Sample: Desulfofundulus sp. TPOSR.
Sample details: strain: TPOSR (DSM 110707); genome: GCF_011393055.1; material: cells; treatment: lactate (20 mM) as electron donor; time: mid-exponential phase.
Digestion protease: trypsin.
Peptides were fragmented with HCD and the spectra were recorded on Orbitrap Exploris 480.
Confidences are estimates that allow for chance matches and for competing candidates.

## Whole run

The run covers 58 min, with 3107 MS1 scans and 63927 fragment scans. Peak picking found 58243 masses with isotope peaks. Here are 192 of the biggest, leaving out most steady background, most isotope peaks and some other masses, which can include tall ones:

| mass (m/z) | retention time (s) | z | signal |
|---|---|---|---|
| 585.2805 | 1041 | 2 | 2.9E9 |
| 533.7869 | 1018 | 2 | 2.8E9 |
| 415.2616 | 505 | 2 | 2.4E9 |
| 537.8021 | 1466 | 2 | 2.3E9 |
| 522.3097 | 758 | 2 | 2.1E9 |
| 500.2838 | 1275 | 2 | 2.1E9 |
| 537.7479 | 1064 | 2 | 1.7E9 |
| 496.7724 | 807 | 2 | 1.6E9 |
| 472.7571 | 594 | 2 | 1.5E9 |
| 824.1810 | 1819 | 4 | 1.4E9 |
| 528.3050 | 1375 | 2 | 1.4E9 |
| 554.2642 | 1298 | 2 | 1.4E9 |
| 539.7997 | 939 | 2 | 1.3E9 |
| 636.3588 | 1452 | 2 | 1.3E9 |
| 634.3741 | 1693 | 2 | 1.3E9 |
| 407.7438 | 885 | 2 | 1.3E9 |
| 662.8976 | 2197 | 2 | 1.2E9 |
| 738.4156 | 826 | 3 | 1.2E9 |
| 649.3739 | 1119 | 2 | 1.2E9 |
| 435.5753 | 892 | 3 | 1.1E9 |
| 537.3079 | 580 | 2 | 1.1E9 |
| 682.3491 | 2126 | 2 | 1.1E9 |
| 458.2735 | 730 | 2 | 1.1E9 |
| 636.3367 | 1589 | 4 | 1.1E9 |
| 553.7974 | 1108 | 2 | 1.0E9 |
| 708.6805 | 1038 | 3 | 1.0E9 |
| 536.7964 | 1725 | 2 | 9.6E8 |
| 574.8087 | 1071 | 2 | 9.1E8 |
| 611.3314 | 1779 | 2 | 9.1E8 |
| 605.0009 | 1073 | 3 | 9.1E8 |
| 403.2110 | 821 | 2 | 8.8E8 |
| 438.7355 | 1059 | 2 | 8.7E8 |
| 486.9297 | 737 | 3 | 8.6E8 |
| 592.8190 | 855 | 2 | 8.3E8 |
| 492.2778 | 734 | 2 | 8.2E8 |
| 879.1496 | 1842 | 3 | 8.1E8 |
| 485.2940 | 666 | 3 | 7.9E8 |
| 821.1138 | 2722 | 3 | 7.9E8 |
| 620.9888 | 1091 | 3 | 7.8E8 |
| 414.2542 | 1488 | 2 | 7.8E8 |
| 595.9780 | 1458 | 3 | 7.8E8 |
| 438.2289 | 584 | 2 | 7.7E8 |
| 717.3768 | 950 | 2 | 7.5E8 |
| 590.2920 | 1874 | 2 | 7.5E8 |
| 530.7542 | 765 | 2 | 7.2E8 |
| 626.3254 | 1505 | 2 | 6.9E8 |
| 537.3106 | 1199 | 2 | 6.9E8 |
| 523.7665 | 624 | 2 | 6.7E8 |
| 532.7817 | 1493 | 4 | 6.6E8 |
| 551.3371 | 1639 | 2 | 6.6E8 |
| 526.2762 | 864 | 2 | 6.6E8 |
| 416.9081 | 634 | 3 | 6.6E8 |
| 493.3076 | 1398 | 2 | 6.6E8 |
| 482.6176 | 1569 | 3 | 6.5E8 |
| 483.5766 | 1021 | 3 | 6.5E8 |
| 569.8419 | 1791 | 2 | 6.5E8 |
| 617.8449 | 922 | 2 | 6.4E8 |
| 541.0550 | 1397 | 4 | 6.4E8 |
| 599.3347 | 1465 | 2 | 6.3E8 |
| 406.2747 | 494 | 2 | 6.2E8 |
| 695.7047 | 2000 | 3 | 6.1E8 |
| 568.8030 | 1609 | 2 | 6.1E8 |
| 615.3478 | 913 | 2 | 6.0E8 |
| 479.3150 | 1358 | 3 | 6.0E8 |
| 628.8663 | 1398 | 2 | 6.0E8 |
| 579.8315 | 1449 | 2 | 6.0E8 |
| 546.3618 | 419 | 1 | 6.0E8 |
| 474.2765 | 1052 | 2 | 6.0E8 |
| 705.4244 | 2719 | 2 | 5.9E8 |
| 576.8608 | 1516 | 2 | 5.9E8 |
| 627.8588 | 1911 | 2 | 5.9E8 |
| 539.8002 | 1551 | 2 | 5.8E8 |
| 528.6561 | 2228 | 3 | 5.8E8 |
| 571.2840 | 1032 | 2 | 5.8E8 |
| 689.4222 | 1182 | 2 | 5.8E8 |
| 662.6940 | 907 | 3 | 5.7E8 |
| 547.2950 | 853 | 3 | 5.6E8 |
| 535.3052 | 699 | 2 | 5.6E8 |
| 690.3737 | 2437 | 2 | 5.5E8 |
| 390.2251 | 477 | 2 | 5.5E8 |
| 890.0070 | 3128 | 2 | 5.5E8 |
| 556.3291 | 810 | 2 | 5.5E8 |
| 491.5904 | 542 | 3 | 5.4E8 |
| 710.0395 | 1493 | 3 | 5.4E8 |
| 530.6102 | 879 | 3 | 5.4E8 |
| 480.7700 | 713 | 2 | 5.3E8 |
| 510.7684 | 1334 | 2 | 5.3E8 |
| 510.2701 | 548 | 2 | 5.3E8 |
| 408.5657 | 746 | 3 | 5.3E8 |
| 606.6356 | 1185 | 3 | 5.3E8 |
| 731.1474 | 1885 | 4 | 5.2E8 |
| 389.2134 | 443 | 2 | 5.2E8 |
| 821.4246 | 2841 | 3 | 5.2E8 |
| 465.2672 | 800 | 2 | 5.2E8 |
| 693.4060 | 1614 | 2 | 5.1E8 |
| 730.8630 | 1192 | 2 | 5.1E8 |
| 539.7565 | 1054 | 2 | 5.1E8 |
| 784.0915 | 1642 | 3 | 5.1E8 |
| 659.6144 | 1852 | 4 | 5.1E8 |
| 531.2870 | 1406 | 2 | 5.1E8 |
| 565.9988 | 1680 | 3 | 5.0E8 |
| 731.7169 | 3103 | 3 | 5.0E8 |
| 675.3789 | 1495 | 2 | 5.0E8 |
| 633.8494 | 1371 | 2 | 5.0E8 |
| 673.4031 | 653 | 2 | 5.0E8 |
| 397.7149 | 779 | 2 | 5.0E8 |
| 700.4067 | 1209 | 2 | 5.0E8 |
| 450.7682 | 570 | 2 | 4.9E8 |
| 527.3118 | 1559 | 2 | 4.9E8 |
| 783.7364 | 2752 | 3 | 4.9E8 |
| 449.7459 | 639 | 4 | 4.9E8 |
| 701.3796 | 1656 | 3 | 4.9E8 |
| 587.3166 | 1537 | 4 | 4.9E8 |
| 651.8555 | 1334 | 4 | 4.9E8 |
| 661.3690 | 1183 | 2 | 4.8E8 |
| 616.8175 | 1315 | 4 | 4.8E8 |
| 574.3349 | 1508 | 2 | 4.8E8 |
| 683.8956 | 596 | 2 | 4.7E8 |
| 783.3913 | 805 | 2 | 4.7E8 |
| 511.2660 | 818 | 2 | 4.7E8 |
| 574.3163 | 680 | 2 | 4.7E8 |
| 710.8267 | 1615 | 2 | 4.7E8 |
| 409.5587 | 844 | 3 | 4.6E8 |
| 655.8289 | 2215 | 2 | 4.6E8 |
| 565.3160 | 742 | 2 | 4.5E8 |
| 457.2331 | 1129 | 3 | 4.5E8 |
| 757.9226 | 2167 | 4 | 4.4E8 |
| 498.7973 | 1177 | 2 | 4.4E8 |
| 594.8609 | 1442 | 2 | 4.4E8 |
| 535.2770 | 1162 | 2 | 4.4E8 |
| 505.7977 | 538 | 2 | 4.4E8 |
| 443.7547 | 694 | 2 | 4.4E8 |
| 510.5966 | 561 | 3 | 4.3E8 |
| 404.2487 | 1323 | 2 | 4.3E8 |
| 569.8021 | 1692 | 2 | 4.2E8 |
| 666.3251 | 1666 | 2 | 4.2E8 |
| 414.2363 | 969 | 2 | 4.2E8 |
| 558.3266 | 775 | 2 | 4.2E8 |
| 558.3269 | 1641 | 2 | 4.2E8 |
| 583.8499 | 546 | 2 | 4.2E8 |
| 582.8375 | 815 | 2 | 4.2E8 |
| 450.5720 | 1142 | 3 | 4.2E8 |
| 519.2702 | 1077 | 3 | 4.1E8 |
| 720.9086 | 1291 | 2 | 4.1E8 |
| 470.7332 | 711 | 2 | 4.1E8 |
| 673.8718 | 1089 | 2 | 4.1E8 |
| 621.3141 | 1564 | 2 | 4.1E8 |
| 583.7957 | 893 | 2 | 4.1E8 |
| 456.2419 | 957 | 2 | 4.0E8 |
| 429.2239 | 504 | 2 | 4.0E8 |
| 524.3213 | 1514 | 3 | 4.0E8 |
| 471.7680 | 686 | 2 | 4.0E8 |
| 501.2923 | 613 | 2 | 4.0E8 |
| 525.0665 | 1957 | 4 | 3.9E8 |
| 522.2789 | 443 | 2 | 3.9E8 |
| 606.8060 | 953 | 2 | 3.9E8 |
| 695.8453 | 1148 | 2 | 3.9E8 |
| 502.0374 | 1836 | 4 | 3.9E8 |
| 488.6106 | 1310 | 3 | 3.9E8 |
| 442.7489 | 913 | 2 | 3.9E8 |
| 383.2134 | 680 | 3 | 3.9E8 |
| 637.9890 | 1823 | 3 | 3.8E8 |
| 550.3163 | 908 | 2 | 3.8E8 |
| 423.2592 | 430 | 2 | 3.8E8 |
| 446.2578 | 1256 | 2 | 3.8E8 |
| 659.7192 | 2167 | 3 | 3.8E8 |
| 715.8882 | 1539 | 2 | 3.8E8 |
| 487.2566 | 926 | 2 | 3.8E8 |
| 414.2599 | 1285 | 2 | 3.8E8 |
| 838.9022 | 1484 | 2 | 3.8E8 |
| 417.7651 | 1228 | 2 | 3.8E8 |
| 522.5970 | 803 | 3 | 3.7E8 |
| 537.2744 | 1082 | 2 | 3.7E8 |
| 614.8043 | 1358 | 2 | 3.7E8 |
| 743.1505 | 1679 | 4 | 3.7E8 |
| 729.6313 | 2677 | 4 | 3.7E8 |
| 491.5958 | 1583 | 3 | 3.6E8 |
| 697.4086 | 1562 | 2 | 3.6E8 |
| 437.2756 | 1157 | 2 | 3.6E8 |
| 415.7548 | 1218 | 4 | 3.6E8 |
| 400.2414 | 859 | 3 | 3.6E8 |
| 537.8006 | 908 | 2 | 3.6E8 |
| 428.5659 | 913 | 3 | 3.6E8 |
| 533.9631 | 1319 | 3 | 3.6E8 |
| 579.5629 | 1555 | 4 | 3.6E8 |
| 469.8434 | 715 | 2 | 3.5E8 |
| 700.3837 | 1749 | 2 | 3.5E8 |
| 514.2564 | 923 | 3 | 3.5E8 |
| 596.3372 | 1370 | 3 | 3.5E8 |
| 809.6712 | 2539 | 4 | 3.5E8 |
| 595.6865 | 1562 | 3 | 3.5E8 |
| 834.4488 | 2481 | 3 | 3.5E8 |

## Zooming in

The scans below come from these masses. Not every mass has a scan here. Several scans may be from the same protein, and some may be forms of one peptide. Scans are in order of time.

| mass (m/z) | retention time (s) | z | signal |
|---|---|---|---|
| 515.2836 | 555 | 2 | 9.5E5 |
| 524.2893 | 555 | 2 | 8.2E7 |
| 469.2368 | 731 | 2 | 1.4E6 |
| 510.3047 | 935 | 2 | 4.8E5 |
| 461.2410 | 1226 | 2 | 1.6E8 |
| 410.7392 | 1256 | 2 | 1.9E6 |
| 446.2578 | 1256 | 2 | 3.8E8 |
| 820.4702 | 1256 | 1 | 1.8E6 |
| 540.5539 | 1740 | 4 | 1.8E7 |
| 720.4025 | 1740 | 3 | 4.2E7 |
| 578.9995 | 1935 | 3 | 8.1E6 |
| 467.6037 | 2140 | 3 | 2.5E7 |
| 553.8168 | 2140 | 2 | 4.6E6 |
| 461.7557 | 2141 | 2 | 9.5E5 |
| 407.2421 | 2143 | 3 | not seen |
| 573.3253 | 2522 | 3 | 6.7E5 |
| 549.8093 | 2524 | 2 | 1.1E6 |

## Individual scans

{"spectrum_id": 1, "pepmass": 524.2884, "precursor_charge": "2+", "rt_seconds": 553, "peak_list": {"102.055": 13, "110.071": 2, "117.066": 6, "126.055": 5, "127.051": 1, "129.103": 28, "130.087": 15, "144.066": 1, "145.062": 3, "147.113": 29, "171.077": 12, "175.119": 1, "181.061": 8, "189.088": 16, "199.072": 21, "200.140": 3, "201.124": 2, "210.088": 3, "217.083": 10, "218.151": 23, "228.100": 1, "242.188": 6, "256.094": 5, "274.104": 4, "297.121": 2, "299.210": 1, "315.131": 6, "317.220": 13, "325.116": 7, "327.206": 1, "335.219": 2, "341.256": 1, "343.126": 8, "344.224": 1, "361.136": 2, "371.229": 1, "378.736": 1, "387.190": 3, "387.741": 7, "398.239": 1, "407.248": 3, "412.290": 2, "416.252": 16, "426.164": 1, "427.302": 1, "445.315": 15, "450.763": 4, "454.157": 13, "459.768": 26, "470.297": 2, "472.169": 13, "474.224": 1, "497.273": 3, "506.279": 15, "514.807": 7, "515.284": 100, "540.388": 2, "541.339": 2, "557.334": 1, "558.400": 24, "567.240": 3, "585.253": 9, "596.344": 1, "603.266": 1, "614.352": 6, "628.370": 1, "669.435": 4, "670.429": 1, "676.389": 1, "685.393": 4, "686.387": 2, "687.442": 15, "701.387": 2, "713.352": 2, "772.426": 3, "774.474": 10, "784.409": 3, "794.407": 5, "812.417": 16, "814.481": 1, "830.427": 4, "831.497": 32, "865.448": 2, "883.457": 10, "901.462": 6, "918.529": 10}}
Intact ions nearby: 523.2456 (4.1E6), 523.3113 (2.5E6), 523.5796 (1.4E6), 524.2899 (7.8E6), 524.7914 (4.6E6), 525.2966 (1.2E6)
Possible sequences:
1. ESGSELKVAK 99%
From: Large ribosomal subunit protein uL10 (rplJ, A0A1M6LZF4, Desulfofundulus thermosubterraneus)
Marked peaks: 147.113 y1, 218.151 y2, 317.220 y3, 445.315 y4, 558.400 y5, 687.442 y6, 344.224 y6^2+, 774.474 y7, 387.741 y7^2+, 831.497 y8, 416.252 y8^2+, 918.529 y9, 459.768 y9^2+, 217.083 b2, 274.104 b3, 361.136 b4, 603.266 b6, 830.427 b8, 901.462 b9, 129.103 y1-H2O, 130.087 y1-NH3, 200.140 y2-H2O, 201.124 y2-NH3, 299.210 y3-H2O, 427.302 y4-H2O, 669.435 y6-H2O, 335.219 y6-H2O^2+, 378.736 y7-H2O^2+, 407.248 y8-H2O^2+, 450.763 y9-H2O^2+, 199.072 b2-H2O, 256.094 b3-H2O, 343.126 b4-H2O, 472.169 b5-H2O, 585.253 b6-H2O, 713.352 b7-H2O, 812.417 b8-H2O, 883.457 b9-H2O, 102.055 a1, 189.088 a2, 515.284 parent-H2O^2+, 117.066 int SG-CO, 127.051 int SG-H2O, 145.062 int SG, 242.188 int LK, 341.256 int LKV, 371.229 int ELK, 387.190 int GSEL, 412.290 int LKVA, 470.297 int ELKV

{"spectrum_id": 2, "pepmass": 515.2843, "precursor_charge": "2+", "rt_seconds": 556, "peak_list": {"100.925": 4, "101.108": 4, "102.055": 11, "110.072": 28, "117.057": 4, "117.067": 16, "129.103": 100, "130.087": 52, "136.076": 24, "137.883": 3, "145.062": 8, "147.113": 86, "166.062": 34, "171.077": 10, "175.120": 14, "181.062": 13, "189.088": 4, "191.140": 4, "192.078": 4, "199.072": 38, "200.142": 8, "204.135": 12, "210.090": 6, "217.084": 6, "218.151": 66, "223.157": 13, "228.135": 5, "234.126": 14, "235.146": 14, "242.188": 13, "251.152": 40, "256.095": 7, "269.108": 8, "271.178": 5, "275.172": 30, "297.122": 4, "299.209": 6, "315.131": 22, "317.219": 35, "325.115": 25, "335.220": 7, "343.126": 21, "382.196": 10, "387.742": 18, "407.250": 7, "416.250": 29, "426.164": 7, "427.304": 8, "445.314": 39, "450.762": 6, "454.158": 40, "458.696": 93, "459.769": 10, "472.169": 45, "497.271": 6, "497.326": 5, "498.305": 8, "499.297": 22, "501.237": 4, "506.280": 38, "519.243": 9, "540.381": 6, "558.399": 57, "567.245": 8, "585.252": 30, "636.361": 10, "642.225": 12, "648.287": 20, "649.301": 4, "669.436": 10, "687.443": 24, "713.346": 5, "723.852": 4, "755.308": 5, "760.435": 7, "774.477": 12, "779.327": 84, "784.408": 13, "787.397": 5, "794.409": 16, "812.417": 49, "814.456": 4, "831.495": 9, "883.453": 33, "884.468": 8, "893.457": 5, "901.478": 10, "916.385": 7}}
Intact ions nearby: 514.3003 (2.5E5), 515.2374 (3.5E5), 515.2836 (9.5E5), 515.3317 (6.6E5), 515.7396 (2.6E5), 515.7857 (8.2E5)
Relative to scan 1, the neutral mass is about 18.01 Da lighter. The peaks in common include that scan's y4, y5, y6, y7, y7^2+, y8, y8^2+ and y9^2+. Moved by the same mass: scan 1's b2 to 199.072, b3 to 256.095, b4 to 343.126, b6 to 585.252, b8 to 812.417.
Possible sequences:
1. [Glu->pyro-Glu]-ESGSELKVAK 90%
From: Large ribosomal subunit protein uL10 (rplJ, A0A1M6LZF4, Desulfofundulus thermosubterraneus)
Marked peaks: 147.113 y1, 218.151 y2, 317.219 y3, 445.314 y4, 558.399 y5, 687.443 y6, 774.477 y7, 387.742 y7^2+, 831.495 y8, 416.250 y8^2+, 459.769 y9^2+, 199.072 b2, 256.095 b3, 343.126 b4, 472.169 b5, 585.252 b6, 713.346 b7, 812.417 b8, 883.453 b9, 129.103 y1-H2O, 130.087 y1-NH3, 200.142 y2-H2O, 299.209 y3-H2O, 427.304 y4-H2O, 669.436 y6-H2O, 335.220 y6-H2O^2+, 407.250 y8-H2O^2+, 450.762 y9-H2O^2+, 181.062 b2-H2O, 325.115 b4-H2O, 454.158 b5-H2O, 567.245 b6-H2O, 794.409 b8-H2O, 171.077 a2, 315.131 a4, 506.280 parent-H2O^2+, 117.067 int SG-CO, 145.062 int SG, 189.088 int SE-CO, 217.084 int SE, 242.188 int LK, 101.108 K immonium, 102.055 E immonium

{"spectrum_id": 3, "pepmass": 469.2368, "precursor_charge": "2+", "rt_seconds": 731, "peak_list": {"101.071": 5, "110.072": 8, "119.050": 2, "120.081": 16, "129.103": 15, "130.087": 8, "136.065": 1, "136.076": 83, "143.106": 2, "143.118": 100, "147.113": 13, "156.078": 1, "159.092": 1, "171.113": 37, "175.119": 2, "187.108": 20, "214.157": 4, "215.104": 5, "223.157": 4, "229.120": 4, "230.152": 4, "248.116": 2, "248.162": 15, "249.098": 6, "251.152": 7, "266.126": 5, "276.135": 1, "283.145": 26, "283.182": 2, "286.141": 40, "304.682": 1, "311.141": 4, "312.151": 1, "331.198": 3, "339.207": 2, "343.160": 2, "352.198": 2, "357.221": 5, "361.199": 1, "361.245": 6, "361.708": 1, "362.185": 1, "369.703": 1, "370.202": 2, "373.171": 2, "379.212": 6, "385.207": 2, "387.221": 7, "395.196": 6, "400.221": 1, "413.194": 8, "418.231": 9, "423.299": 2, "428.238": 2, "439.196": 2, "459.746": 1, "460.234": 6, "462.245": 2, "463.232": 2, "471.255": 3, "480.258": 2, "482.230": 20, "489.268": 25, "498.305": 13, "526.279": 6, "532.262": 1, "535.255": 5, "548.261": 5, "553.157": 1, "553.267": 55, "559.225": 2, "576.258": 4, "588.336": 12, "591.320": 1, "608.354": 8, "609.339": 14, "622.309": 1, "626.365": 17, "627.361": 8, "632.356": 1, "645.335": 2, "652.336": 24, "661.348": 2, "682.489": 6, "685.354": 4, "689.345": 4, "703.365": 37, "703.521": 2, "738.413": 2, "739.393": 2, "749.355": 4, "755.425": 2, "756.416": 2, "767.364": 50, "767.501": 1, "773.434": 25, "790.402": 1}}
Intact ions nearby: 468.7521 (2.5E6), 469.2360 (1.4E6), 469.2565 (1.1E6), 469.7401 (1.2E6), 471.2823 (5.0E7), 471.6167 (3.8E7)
Possible sequences:
1. GLDVASM[Oxidation]TK 99%
From: Large ribosomal subunit protein uL10 (rplJ, A0A1M6LZF4, Desulfofundulus thermosubterraneus)
Marked peaks: 147.113 y1, 248.162 y2, 395.196 y3, 482.230 y4, 553.267 y5, 652.336 y6, 767.364 y7, 171.113 b2, 286.141 b3, 385.207 b4, 129.103 y1-H2O, 130.087 y1-NH3, 230.152 y2-H2O, 331.198 y3-CH4SO, 418.231 y4-CH4SO, 489.268 y5-CH4SO, 535.255 y5-H2O, 588.336 y6-CH4SO, 703.365 y7-CH4SO, 749.355 y7-H2O, 143.118 a2, 460.234 parent-H2O^2+, 187.108 int DV-CO, 215.104 int DV, 229.120 int LD, 373.171 int DVAS

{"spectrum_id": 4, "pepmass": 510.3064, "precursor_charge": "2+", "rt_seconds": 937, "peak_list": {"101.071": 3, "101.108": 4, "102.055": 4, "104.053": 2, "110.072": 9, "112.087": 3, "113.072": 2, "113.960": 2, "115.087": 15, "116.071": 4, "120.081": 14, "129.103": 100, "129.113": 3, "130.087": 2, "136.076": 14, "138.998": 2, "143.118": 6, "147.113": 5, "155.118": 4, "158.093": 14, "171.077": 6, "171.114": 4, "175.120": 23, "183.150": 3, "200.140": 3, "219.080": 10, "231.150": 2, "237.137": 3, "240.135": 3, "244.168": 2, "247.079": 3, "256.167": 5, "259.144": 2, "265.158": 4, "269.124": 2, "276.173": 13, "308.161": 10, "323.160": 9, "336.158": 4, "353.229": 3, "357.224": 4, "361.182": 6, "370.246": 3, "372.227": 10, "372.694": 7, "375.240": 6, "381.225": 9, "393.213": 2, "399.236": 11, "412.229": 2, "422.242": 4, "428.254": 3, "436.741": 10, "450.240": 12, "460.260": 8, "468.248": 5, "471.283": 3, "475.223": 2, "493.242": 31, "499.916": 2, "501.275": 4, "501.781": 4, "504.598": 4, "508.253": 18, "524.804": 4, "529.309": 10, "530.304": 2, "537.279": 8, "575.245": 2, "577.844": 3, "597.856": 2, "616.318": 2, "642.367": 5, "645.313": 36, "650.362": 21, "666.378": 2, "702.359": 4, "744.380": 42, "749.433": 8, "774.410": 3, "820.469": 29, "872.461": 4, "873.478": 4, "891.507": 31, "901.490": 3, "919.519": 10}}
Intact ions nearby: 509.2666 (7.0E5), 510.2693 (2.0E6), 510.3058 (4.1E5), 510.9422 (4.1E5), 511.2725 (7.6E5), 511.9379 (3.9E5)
Possible sequences:
1. KAAVLTNFR 99%
From: Large ribosomal subunit protein uL10 (rplJ, A0A1M6LZF4, Desulfofundulus thermosubterraneus)
Marked peaks: 175.120 y1, 537.279 y4, 650.362 y5, 749.433 y6, 820.469 y7, 891.507 y8, 200.140 b2, 370.246 b4, 158.093 y1-NH3, 101.108 a1, 428.254 int VLTN, 112.087 R-NH3 immonium, 120.081 F immonium, 129.113 R immonium

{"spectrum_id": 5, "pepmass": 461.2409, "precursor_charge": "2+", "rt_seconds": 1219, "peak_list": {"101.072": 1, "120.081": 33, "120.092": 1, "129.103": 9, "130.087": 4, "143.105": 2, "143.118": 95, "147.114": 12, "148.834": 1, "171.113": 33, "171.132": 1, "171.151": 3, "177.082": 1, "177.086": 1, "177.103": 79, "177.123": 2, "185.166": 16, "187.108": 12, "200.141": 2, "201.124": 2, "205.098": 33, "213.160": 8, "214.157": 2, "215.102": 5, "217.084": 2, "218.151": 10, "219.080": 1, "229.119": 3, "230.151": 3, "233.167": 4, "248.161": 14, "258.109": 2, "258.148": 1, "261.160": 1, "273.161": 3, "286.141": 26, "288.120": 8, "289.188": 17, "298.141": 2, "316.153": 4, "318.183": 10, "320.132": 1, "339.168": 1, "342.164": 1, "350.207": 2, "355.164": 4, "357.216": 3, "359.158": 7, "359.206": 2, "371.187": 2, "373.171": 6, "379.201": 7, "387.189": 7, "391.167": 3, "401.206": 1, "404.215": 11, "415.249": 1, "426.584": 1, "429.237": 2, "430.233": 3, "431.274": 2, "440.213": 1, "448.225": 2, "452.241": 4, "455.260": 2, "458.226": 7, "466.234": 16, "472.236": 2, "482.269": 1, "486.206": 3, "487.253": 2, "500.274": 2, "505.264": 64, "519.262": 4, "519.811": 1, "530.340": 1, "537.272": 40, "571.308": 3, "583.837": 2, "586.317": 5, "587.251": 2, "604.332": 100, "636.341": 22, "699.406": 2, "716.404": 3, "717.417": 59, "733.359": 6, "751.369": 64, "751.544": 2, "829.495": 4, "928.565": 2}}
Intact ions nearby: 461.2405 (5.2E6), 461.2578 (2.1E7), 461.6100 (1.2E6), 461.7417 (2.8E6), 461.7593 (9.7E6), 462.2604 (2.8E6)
Relative to scan 3, this peptide measures about 15.99 Da lighter. Shared peaks include scan 3's b2, b3, y1 and y2. Shifted by that mass: scan 3's y3 to 379.201, y4 to 466.234, y5 to 537.272, y6 to 636.341, y7 to 751.369.
Possible sequences:
1. GLDVASMTK 99%
From: Large ribosomal subunit protein uL10 (rplJ, A0A1M6LZF4, Desulfofundulus thermosubterraneus)
Marked peaks: 147.114 y1, 248.161 y2, 379.201 y3, 466.234 y4, 537.272 y5, 636.341 y6, 751.369 y7, 171.113 b2, 286.141 b3, 129.103 y1-H2O, 130.087 y1-NH3, 230.151 y2-H2O, 448.225 y4-H2O, 519.262 y5-H2O, 733.359 y7-H2O, 143.118 a2, 258.148 a3, 373.171 int DVAS, 391.167 int ASMT

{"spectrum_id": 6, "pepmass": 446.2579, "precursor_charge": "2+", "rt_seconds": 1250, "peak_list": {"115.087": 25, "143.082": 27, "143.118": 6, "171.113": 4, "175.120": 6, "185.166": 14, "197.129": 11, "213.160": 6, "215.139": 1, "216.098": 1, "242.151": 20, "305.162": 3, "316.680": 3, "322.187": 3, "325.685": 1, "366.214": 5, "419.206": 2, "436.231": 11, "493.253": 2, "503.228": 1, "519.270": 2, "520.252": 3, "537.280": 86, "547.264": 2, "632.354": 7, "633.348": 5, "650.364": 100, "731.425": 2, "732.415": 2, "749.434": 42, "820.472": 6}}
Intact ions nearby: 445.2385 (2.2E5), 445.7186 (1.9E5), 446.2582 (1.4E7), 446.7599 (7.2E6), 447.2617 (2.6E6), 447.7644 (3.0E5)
Relative to scan 4, the neutral mass is about 128.10 Da lighter. Recurring here: scan 4's y1, y4, y5, y6 and y7. Shifted by that mass: scan 4's b4 to 242.151 (b3 here).
Possible sequences:
1. AAVLTNFR 99%
From: Large ribosomal subunit protein uL10 (rplJ, A0A1M6LZF4, Desulfofundulus thermosubterraneus)
Marked peaks: 175.120 y1, 322.187 y2, 436.231 y3, 537.280 y4, 650.364 y5, 325.685 y5^2+, 749.434 y6, 820.472 y7, 143.082 b2, 242.151 b3, 305.162 y2-NH3, 419.206 y3-NH3, 519.270 y4-H2O, 520.252 y4-NH3, 632.354 y5-H2O, 316.680 y5-H2O^2+, 731.425 y6-H2O, 366.214 y6-H2O^2+, 115.087 a2, 143.118 int AV-CO, 171.113 int AV, 185.166 int VL-CO, 197.129 int LT-H2O, 213.160 int VL, 215.139 int LT, 216.098 int TN

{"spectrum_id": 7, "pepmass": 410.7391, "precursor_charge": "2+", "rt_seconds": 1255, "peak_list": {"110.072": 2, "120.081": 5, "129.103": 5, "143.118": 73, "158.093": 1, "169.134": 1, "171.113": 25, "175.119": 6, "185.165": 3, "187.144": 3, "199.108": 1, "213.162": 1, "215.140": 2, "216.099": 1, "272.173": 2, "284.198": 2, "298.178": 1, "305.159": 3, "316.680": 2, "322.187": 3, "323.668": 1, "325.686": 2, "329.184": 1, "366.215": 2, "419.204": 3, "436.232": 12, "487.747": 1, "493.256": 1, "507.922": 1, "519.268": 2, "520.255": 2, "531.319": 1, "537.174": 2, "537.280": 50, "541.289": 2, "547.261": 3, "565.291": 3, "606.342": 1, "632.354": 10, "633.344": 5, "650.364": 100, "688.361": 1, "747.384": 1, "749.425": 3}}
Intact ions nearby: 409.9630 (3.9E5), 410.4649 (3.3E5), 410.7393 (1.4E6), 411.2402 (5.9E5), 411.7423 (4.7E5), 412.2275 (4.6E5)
Compared with scan 6, this peptide measures about 71.04 Da lighter. The two peak together, so the shorter may have broken off the longer in the ion source. The peaks in common include scan 6's y1, y2, y3, y4, y5, y5^2+ and y6. Shifted by that mass: that scan's b3 to 171.113 (b2 here).
Possible sequences:
1. AVLTNFR 99%
From: Large ribosomal subunit protein uL10 (rplJ, A0A1M6LZF4, Desulfofundulus thermosubterraneus)
Marked peaks: 175.119 y1, 322.187 y2, 436.232 y3, 537.280 y4, 650.364 y5, 325.686 y5^2+, 749.425 y6, 171.113 b2, 284.198 b3, 158.093 y1-NH3, 305.159 y2-NH3, 419.204 y3-NH3, 519.268 y4-H2O, 520.255 y4-NH3, 632.354 y5-H2O, 633.344 y5-NH3, 316.680 y5-H2O^2+, 366.215 y6-H2O^2+, 143.118 a2, 185.165 int VL-CO, 187.144 int LT-CO, 213.162 int VL, 215.140 int LT, 216.099 int TN, 329.184 int LTN, 120.081 F immonium

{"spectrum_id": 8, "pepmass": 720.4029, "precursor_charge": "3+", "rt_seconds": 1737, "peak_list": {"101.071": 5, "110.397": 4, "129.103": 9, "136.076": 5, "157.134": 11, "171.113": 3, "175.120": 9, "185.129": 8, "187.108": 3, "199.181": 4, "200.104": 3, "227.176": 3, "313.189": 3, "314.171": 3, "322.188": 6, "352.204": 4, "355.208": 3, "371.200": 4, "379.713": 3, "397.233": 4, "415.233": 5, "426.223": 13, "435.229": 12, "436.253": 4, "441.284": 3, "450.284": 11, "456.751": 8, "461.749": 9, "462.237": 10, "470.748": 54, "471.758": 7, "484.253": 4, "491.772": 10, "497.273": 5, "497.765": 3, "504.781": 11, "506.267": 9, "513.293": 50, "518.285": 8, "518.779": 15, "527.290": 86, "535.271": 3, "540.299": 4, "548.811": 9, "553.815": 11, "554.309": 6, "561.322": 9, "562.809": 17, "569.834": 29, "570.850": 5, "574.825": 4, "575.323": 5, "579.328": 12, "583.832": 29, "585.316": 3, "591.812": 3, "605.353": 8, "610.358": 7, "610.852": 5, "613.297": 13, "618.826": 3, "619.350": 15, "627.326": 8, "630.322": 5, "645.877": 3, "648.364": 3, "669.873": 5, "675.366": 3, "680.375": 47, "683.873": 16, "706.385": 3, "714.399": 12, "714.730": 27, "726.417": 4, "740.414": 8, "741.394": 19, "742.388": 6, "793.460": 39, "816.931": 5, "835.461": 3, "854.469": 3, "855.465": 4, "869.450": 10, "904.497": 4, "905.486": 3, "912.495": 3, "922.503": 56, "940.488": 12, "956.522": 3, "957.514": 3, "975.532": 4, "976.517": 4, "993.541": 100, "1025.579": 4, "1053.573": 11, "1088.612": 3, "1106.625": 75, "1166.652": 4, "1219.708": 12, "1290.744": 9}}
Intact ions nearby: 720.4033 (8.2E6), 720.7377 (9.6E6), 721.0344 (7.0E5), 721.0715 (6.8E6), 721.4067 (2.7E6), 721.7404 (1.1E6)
Possible sequences:
1. PTREEKQAILAELTEKFR 99%
From: Large ribosomal subunit protein uL10 (rplJ, A0A1M6LZF4, Desulfofundulus thermosubterraneus)
Marked peaks: 175.120 y1, 322.188 y2, 450.284 y3, 579.328 y4, 680.375 y5, 793.460 y6, 397.233 y6^2+, 922.503 y7, 993.541 y8, 497.273 y8^2+, 1106.625 y9, 553.815 y9^2+, 1219.708 y10, 610.358 y10^2+, 1290.744 y11, 645.877 y11^2+, 355.208 b3, 484.253 b4, 613.297 b5, 741.394 b6, 371.200 b6^2+, 869.450 b7, 435.229 b7^2+, 940.488 b8, 470.748 b8^2+, 1053.573 b9, 527.290 b9^2+, 1166.652 b10, 583.832 b10^2+, 619.350 b11^2+, 683.873 b12^2+, 740.414 b13^2+, 855.465 b15^2+, 904.497 y7-H2O, 975.532 y8-H2O, 976.517 y8-NH3, 1088.612 y9-H2O, 426.223 b7-H2O^2+, 462.237 b8-NH3^2+, 518.285 b9-H2O^2+, 518.779 b9-NH3^2+, 574.825 b10-H2O^2+, 575.323 b10-NH3^2+, 675.366 b12-NH3^2+, 171.113 a2, 912.495 a8, 1025.579 a9, 714.399 parent-H2O^3+, 714.730 parent-NH3^3+, 157.134 int AI-CO, 185.129 int AI, 199.181 int IL-CO, 200.104 int QA, 227.176 int IL, 313.189 int QAI, 314.171 int LAE, 441.284 int KQAI, 101.071 Q immonium

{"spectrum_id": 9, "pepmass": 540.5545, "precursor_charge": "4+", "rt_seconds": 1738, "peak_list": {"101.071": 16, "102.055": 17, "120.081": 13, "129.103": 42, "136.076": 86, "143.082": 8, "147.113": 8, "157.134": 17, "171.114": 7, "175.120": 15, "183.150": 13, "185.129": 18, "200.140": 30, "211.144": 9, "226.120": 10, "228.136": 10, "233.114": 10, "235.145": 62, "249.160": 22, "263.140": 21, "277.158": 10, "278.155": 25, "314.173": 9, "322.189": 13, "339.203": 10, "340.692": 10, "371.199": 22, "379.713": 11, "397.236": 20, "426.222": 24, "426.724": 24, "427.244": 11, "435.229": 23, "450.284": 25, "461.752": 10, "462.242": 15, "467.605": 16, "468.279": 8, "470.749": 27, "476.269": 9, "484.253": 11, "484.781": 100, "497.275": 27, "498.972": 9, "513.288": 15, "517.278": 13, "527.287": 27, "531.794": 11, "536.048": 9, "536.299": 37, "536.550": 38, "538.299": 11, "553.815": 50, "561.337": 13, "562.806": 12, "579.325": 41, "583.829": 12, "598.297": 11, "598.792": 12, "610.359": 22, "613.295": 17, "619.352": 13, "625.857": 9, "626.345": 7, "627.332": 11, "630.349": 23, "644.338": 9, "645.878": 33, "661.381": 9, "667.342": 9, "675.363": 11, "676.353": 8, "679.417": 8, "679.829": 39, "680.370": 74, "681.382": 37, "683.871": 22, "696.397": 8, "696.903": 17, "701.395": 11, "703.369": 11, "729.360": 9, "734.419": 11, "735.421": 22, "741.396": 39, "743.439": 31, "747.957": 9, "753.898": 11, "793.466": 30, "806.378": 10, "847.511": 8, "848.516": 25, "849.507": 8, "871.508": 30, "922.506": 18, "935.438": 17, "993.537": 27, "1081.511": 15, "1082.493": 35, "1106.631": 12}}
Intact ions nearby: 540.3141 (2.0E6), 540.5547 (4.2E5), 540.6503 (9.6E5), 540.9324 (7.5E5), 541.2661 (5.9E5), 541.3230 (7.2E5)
Same neutral mass as scan 8, in a different charge state and at about the same time. Recurring here: that scan's y6^2+, y7, y8, y8^2+, y9, y9^2+, y10^2+ and y11^2+.
Possible sequences:
1. PTREEKQAILAELTEKFR 99%
From: Large ribosomal subunit protein uL10 (rplJ, A0A1M6LZF4, Desulfofundulus thermosubterraneus)
Marked peaks: 175.120 y1, 322.189 y2, 450.284 y3, 579.325 y4, 680.370 y5, 340.692 y5^2+, 793.466 y6, 397.236 y6^2+, 922.506 y7, 461.752 y7^2+, 993.537 y8, 497.275 y8^2+, 1106.631 y9, 553.815 y9^2+, 610.359 y10^2+, 645.878 y11^2+, 484.253 b4, 613.295 b5, 741.396 b6, 371.199 b6^2+, 435.229 b7^2+, 470.749 b8^2+, 527.287 b9^2+, 583.829 b10^2+, 619.352 b11^2+, 683.871 b12^2+, 701.395 y12-NH3^2+, 426.222 b7-H2O^2+, 675.363 b12-NH3^2+, 171.114 a2, 536.048 parent-H2O^4+, 536.299 parent-NH3^4+, 314.173 int LAE, 101.071 Q immonium, 102.055 E immonium, 120.081 F immonium, 426.724 b7-H2O^2+ M+1, 536.550 parent-NH3^4+ M+1

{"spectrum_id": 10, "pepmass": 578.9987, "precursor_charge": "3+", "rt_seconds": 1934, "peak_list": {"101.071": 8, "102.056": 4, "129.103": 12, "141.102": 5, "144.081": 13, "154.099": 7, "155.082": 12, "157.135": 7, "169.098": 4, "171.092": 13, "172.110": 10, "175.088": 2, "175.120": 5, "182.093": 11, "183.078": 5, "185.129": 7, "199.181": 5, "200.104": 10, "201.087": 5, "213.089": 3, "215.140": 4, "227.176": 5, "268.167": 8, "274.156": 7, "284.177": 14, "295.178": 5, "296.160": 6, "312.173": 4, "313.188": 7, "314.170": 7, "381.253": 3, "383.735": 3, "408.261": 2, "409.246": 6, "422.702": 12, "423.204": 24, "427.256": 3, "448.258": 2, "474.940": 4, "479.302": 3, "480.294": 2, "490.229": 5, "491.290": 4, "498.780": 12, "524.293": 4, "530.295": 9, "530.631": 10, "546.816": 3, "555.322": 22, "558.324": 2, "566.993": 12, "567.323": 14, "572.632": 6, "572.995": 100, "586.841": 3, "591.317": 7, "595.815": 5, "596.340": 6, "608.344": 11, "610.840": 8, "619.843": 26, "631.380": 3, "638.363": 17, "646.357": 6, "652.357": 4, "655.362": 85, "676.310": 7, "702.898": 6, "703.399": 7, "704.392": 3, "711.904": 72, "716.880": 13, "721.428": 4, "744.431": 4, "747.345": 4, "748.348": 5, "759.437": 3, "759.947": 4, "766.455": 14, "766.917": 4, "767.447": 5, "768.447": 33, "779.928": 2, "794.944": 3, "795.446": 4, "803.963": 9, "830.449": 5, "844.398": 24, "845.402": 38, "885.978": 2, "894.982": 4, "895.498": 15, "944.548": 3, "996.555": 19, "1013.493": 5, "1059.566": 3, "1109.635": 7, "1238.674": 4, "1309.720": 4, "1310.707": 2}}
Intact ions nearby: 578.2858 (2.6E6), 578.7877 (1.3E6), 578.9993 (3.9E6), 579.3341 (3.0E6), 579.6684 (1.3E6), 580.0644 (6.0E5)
Possible sequences:
1. QAILAELTEKFRTSK 99%
From: Large ribosomal subunit protein uL10 (rplJ, A0A1M6LZF4, Desulfofundulus thermosubterraneus)
Marked peaks: 491.290 y4, 638.363 y5, 766.455 y6, 383.735 y6^2+, 895.498 y7, 448.258 y7^2+, 996.555 y8, 498.780 y8^2+, 1109.635 y9, 555.322 y9^2+, 1238.674 y10, 619.843 y10^2+, 1309.720 y11, 655.362 y11^2+, 711.904 y12^2+, 474.940 y12^3+, 768.447 y13^2+, 803.963 y14^2+, 200.104 b2, 313.188 b3, 794.944 b14^2+, 129.103 y1-H2O, 546.816 y9-NH3^2+, 610.840 y10-H2O^2+, 646.357 y11-H2O^2+, 702.898 y12-H2O^2+, 703.399 y12-NH3^2+, 759.437 y13-H2O^2+, 795.446 y14-NH3^2+, 182.093 b2-H2O, 183.078 b2-NH3, 295.178 b3-H2O, 296.160 b3-NH3, 408.261 b4-H2O, 409.246 b4-NH3, 479.302 b5-H2O, 608.344 b6-H2O, 721.428 b7-H2O, 101.071 a1, 172.110 a2, 572.995 parent-H2O^3+, 157.135 int AI-CO, 185.129 int AI, 199.181 int IL-CO, 201.087 int AE, 215.140 int LT, 227.176 int IL, 314.170 int LAE, 427.256 int ILAE, 102.056 E immonium

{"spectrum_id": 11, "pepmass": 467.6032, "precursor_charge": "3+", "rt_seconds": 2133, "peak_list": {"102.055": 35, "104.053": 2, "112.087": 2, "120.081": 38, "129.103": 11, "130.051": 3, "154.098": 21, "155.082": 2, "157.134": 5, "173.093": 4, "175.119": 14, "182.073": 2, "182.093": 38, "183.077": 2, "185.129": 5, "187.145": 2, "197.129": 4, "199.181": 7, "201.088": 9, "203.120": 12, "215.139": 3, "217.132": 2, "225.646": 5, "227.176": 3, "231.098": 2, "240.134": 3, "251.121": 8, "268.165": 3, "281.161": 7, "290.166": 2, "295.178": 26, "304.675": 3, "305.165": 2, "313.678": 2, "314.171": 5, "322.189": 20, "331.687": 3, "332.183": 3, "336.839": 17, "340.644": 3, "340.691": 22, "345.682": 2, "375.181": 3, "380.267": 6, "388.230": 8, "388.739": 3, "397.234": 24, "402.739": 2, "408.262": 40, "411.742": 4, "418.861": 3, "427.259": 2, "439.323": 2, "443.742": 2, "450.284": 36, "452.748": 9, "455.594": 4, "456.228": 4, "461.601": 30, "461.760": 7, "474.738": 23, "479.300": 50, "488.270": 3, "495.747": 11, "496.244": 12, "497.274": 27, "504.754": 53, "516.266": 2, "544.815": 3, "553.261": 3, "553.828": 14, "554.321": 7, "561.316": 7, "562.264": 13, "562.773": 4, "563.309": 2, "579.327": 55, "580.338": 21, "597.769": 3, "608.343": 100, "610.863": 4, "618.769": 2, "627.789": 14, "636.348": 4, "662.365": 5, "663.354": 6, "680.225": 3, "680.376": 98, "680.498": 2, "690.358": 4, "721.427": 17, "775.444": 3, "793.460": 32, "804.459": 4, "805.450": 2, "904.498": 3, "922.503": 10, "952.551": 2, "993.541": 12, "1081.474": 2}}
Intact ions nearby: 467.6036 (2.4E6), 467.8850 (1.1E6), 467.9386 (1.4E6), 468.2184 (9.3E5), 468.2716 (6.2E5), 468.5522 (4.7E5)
Possible sequences: no reliable match

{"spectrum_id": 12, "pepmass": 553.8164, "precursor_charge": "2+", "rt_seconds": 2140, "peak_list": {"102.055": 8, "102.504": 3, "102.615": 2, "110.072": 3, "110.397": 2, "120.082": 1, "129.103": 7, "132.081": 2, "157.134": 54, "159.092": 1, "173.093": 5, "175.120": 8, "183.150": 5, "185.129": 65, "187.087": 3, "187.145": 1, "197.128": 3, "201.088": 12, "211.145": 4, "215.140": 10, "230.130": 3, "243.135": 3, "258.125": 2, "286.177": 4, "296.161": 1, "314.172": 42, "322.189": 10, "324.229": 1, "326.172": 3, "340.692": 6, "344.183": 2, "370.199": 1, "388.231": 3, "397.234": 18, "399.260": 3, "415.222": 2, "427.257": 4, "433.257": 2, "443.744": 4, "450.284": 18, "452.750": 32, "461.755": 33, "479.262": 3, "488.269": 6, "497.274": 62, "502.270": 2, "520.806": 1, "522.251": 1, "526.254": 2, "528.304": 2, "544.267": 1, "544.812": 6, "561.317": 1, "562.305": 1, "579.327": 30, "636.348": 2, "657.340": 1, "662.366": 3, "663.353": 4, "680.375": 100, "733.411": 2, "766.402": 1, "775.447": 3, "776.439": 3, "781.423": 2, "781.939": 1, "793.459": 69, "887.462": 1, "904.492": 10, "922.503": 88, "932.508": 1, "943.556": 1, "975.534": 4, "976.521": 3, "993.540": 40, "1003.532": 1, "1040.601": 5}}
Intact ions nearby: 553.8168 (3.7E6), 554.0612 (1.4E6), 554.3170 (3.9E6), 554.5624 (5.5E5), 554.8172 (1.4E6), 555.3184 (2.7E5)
Compared with scan 8, this peptide measures about 1052.57 Da lighter. Shared peaks include that scan's y3, y4, y5, y6, y6^2+, y7, y8 and y8^2+.
Possible sequences:
1. LAELTEKFR 99%
From: Large ribosomal subunit protein uL10 (rplJ, A0A1M6LZF4, Desulfofundulus thermosubterraneus)
Marked peaks: 175.120 y1, 322.189 y2, 450.284 y3, 579.327 y4, 680.375 y5, 340.692 y5^2+, 793.459 y6, 397.234 y6^2+, 922.503 y7, 461.755 y7^2+, 993.540 y8, 497.274 y8^2+, 185.129 b2, 314.172 b3, 427.257 b4, 528.304 b5, 932.508 b8, 433.257 y3-NH3, 561.317 y4-H2O, 562.305 y4-NH3, 662.366 y5-H2O, 663.353 y5-NH3, 775.447 y6-H2O, 776.439 y6-NH3, 388.231 y6-H2O^2+, 904.492 y7-H2O, 452.750 y7-H2O^2+, 975.534 y8-H2O, 976.521 y8-NH3, 488.269 y8-H2O^2+, 296.161 b3-H2O, 157.134 a2, 286.177 a3, 399.260 a4, 544.812 parent-H2O^2+, 173.093 int AE-CO, 187.145 int LT-CO, 197.128 int LT-H2O, 201.088 int AE, 215.140 int LT, 243.135 int EL, 326.172 int ELT-H2O, 344.183 int ELT, 415.222 int AELT, 102.055 E immonium, 120.082 F immonium

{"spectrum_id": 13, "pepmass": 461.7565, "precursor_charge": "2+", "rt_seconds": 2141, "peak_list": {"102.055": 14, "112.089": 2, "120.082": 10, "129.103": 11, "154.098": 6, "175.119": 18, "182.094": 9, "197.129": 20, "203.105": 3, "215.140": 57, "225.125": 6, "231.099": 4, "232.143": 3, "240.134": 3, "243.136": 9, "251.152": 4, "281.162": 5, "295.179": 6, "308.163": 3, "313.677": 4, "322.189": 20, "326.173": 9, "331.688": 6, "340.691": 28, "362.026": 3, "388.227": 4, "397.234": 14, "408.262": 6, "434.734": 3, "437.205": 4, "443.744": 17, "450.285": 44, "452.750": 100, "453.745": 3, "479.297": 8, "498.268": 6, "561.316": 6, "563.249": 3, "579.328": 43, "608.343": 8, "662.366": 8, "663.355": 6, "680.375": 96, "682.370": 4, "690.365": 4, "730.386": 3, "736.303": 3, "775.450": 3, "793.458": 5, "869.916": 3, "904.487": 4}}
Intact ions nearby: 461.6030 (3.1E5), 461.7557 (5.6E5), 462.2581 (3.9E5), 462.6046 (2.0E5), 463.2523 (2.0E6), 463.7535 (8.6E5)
Against scan 12, the neutral mass is about 184.12 Da lighter. The two peak together, so the shorter may have broken off the longer in the ion source. Shared peaks include scan 12's y1, y2, y3, y4, y5, y5^2+, y6 and y6^2+. Shifted by that mass: that scan's b4 to 243.136 (b2 here).
Possible sequences:
1. ELTEKFR 99%
From: Large ribosomal subunit protein uL10 (rplJ, A0A1M6LZF4, Desulfofundulus thermosubterraneus)
Marked peaks: 175.119 y1, 322.189 y2, 450.285 y3, 579.328 y4, 680.375 y5, 340.691 y5^2+, 793.458 y6, 397.234 y6^2+, 243.136 b2, 561.316 y4-H2O, 281.162 y4-H2O^2+, 662.366 y5-H2O, 663.355 y5-NH3, 331.688 y5-H2O^2+, 775.450 y6-H2O, 388.227 y6-H2O^2+, 225.125 b2-H2O, 326.173 b3-H2O, 730.386 b6-H2O, 102.055 a1, 215.140 a2, 452.750 parent-H2O^2+, 203.105 int TE-CO, 231.099 int TE, 112.089 R-NH3 immonium, 120.082 F immonium

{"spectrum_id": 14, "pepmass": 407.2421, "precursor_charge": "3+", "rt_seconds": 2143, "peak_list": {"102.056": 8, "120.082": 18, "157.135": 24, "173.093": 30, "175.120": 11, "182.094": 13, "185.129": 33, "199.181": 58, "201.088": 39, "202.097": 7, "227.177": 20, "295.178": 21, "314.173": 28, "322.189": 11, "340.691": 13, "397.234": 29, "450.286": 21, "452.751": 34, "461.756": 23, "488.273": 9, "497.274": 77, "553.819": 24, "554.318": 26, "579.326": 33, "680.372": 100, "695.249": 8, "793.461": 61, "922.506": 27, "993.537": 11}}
Compared with scan 12, the neutral mass is about 113.09 Da heavier. The peaks in common include that scan's y5, y5^2+, y6, y6^2+, y7, y7^2+, y8 and y8^2+.
Possible sequences:
1. ILAELTEKFR 99%
From: Large ribosomal subunit protein uL10 (rplJ, A0A1M6LZF4, Desulfofundulus thermosubterraneus)
Marked peaks: 175.120 y1, 322.189 y2, 450.286 y3, 579.326 y4, 680.372 y5, 340.691 y5^2+, 793.461 y6, 397.234 y6^2+, 922.506 y7, 461.756 y7^2+, 993.537 y8, 497.274 y8^2+, 553.819 y9^2+, 227.177 b2, 452.751 y7-H2O^2+, 488.273 y8-H2O^2+, 199.181 a2, 157.135 int LA-CO, 173.093 int AE-CO, 185.129 int LA, 201.088 int AE, 314.173 int LAE, 102.056 E immonium, 120.082 F immonium, 554.318 y9^2+ M+1

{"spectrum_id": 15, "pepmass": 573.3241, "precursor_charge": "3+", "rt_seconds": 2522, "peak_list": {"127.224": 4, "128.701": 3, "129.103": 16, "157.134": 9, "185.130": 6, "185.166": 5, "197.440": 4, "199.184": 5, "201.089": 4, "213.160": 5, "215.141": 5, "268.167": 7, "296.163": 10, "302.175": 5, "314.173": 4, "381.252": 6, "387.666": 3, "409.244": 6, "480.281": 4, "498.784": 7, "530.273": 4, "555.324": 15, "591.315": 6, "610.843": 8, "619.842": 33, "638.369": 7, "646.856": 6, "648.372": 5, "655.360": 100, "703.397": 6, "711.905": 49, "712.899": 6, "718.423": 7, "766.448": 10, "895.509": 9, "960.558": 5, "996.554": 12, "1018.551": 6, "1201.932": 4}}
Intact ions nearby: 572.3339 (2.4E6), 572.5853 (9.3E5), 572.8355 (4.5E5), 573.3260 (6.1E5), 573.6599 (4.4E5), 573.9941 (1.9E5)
Relative to scan 10, the neutral mass is about 17.02 Da lighter. Shared peaks include that scan's y6, y7, y8, y8^2+, y9^2+, y10^2+, y11^2+ and y12^2+. Shifted by that mass: that scan's b3 to 296.163.
Possible sequences:
1. [Gln->pyro-Glu]-QAILAELTEKFRTSK 99%
From: Large ribosomal subunit protein uL10 (rplJ, A0A1M6LZF4, Desulfofundulus thermosubterraneus)
Marked peaks: 638.369 y5, 766.448 y6, 895.509 y7, 996.554 y8, 498.784 y8^2+, 555.324 y9^2+, 619.842 y10^2+, 655.360 y11^2+, 711.905 y12^2+, 296.163 b3, 409.244 b4, 480.281 b5, 129.103 y1-H2O, 610.843 y10-H2O^2+, 646.856 y11-NH3^2+, 703.397 y12-NH3^2+, 591.315 b6-H2O, 268.167 a3, 381.252 a4, 157.134 int AI-CO, 185.130 int AI, 201.089 int AE, 215.141 int LT, 314.173 int LAE

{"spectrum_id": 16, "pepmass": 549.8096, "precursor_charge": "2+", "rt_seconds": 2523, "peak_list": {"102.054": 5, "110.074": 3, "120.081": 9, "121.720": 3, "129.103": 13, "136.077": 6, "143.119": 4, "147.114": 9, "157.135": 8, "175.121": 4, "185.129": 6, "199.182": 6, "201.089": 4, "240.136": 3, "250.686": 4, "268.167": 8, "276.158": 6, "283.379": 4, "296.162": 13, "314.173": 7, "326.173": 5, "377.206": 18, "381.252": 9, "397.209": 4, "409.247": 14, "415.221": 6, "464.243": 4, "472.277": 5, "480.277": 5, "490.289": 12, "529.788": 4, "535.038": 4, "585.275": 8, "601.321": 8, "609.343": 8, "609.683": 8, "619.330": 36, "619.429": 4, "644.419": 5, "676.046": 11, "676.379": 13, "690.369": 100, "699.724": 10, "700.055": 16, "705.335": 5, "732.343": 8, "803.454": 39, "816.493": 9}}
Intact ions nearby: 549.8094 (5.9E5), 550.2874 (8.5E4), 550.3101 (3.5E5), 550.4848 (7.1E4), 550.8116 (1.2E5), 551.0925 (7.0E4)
Against scan 15, the neutral mass is about 619.35 Da lighter. Shared peaks include scan 15's b3 and b4. Moved by the same mass: scan 15's y7 to 276.158 (y2 here), y8 to 377.206 (y3 here).
Possible sequences:
1. [Gln->pyro-Glu]-QAILAELTEK 99%
From: Large ribosomal subunit protein uL10 (rplJ, A0A1M6LZF4, Desulfofundulus thermosubterraneus)
Marked peaks: 147.114 y1, 276.158 y2, 377.206 y3, 490.289 y4, 619.330 y5, 690.369 y6, 803.454 y7, 296.162 b3, 409.247 b4, 129.103 y1-H2O, 472.277 y4-H2O, 601.321 y5-H2O, 268.167 a3, 381.252 a4, 157.135 int AI-CO, 185.129 int AI, 201.089 int AE, 314.173 int LAE, 415.221 int AELT, 102.054 E immonium

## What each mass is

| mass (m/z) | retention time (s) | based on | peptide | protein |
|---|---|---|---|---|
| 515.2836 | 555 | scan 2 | [Glu->pyro-Glu]-ESGSELKVAK | rplJ |
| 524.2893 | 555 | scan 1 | ESGSELKVAK | rplJ |
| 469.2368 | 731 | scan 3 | GLDVASM[Oxidation]TK | rplJ |
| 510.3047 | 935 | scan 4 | KAAVLTNFR | rplJ |
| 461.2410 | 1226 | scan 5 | GLDVASMTK | rplJ |
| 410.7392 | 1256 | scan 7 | AVLTNFR | rplJ |
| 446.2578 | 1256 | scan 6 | AAVLTNFR | rplJ |
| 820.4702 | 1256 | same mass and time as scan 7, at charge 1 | AVLTNFR | rplJ |
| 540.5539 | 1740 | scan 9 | PTREEKQAILAELTEKFR | rplJ |
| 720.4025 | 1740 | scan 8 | PTREEKQAILAELTEKFR | rplJ |
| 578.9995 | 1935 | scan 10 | QAILAELTEKFRTSK | rplJ |
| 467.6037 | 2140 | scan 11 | unlabelled | - |
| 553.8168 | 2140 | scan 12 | LAELTEKFR | rplJ |
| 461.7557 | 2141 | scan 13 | ELTEKFR | rplJ |
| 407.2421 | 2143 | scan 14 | ILAELTEKFR | rplJ |
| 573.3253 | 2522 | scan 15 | [Gln->pyro-Glu]-QAILAELTEKFRTSK | rplJ |
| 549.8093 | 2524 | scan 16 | [Gln->pyro-Glu]-QAILAELTEK | rplJ |

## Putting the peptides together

- Scans 1, 2, 3, 4, 5, 6, 7, 8, 9, 10, 12, 13, 14, 15 and 16: 11 peptides of Large ribosomal subunit protein uL10 (rplJ, A0A1M6LZF4, Desulfofundulus thermosubterraneus). These scans cover residues 2-39 and 46-55 of its 177 residues.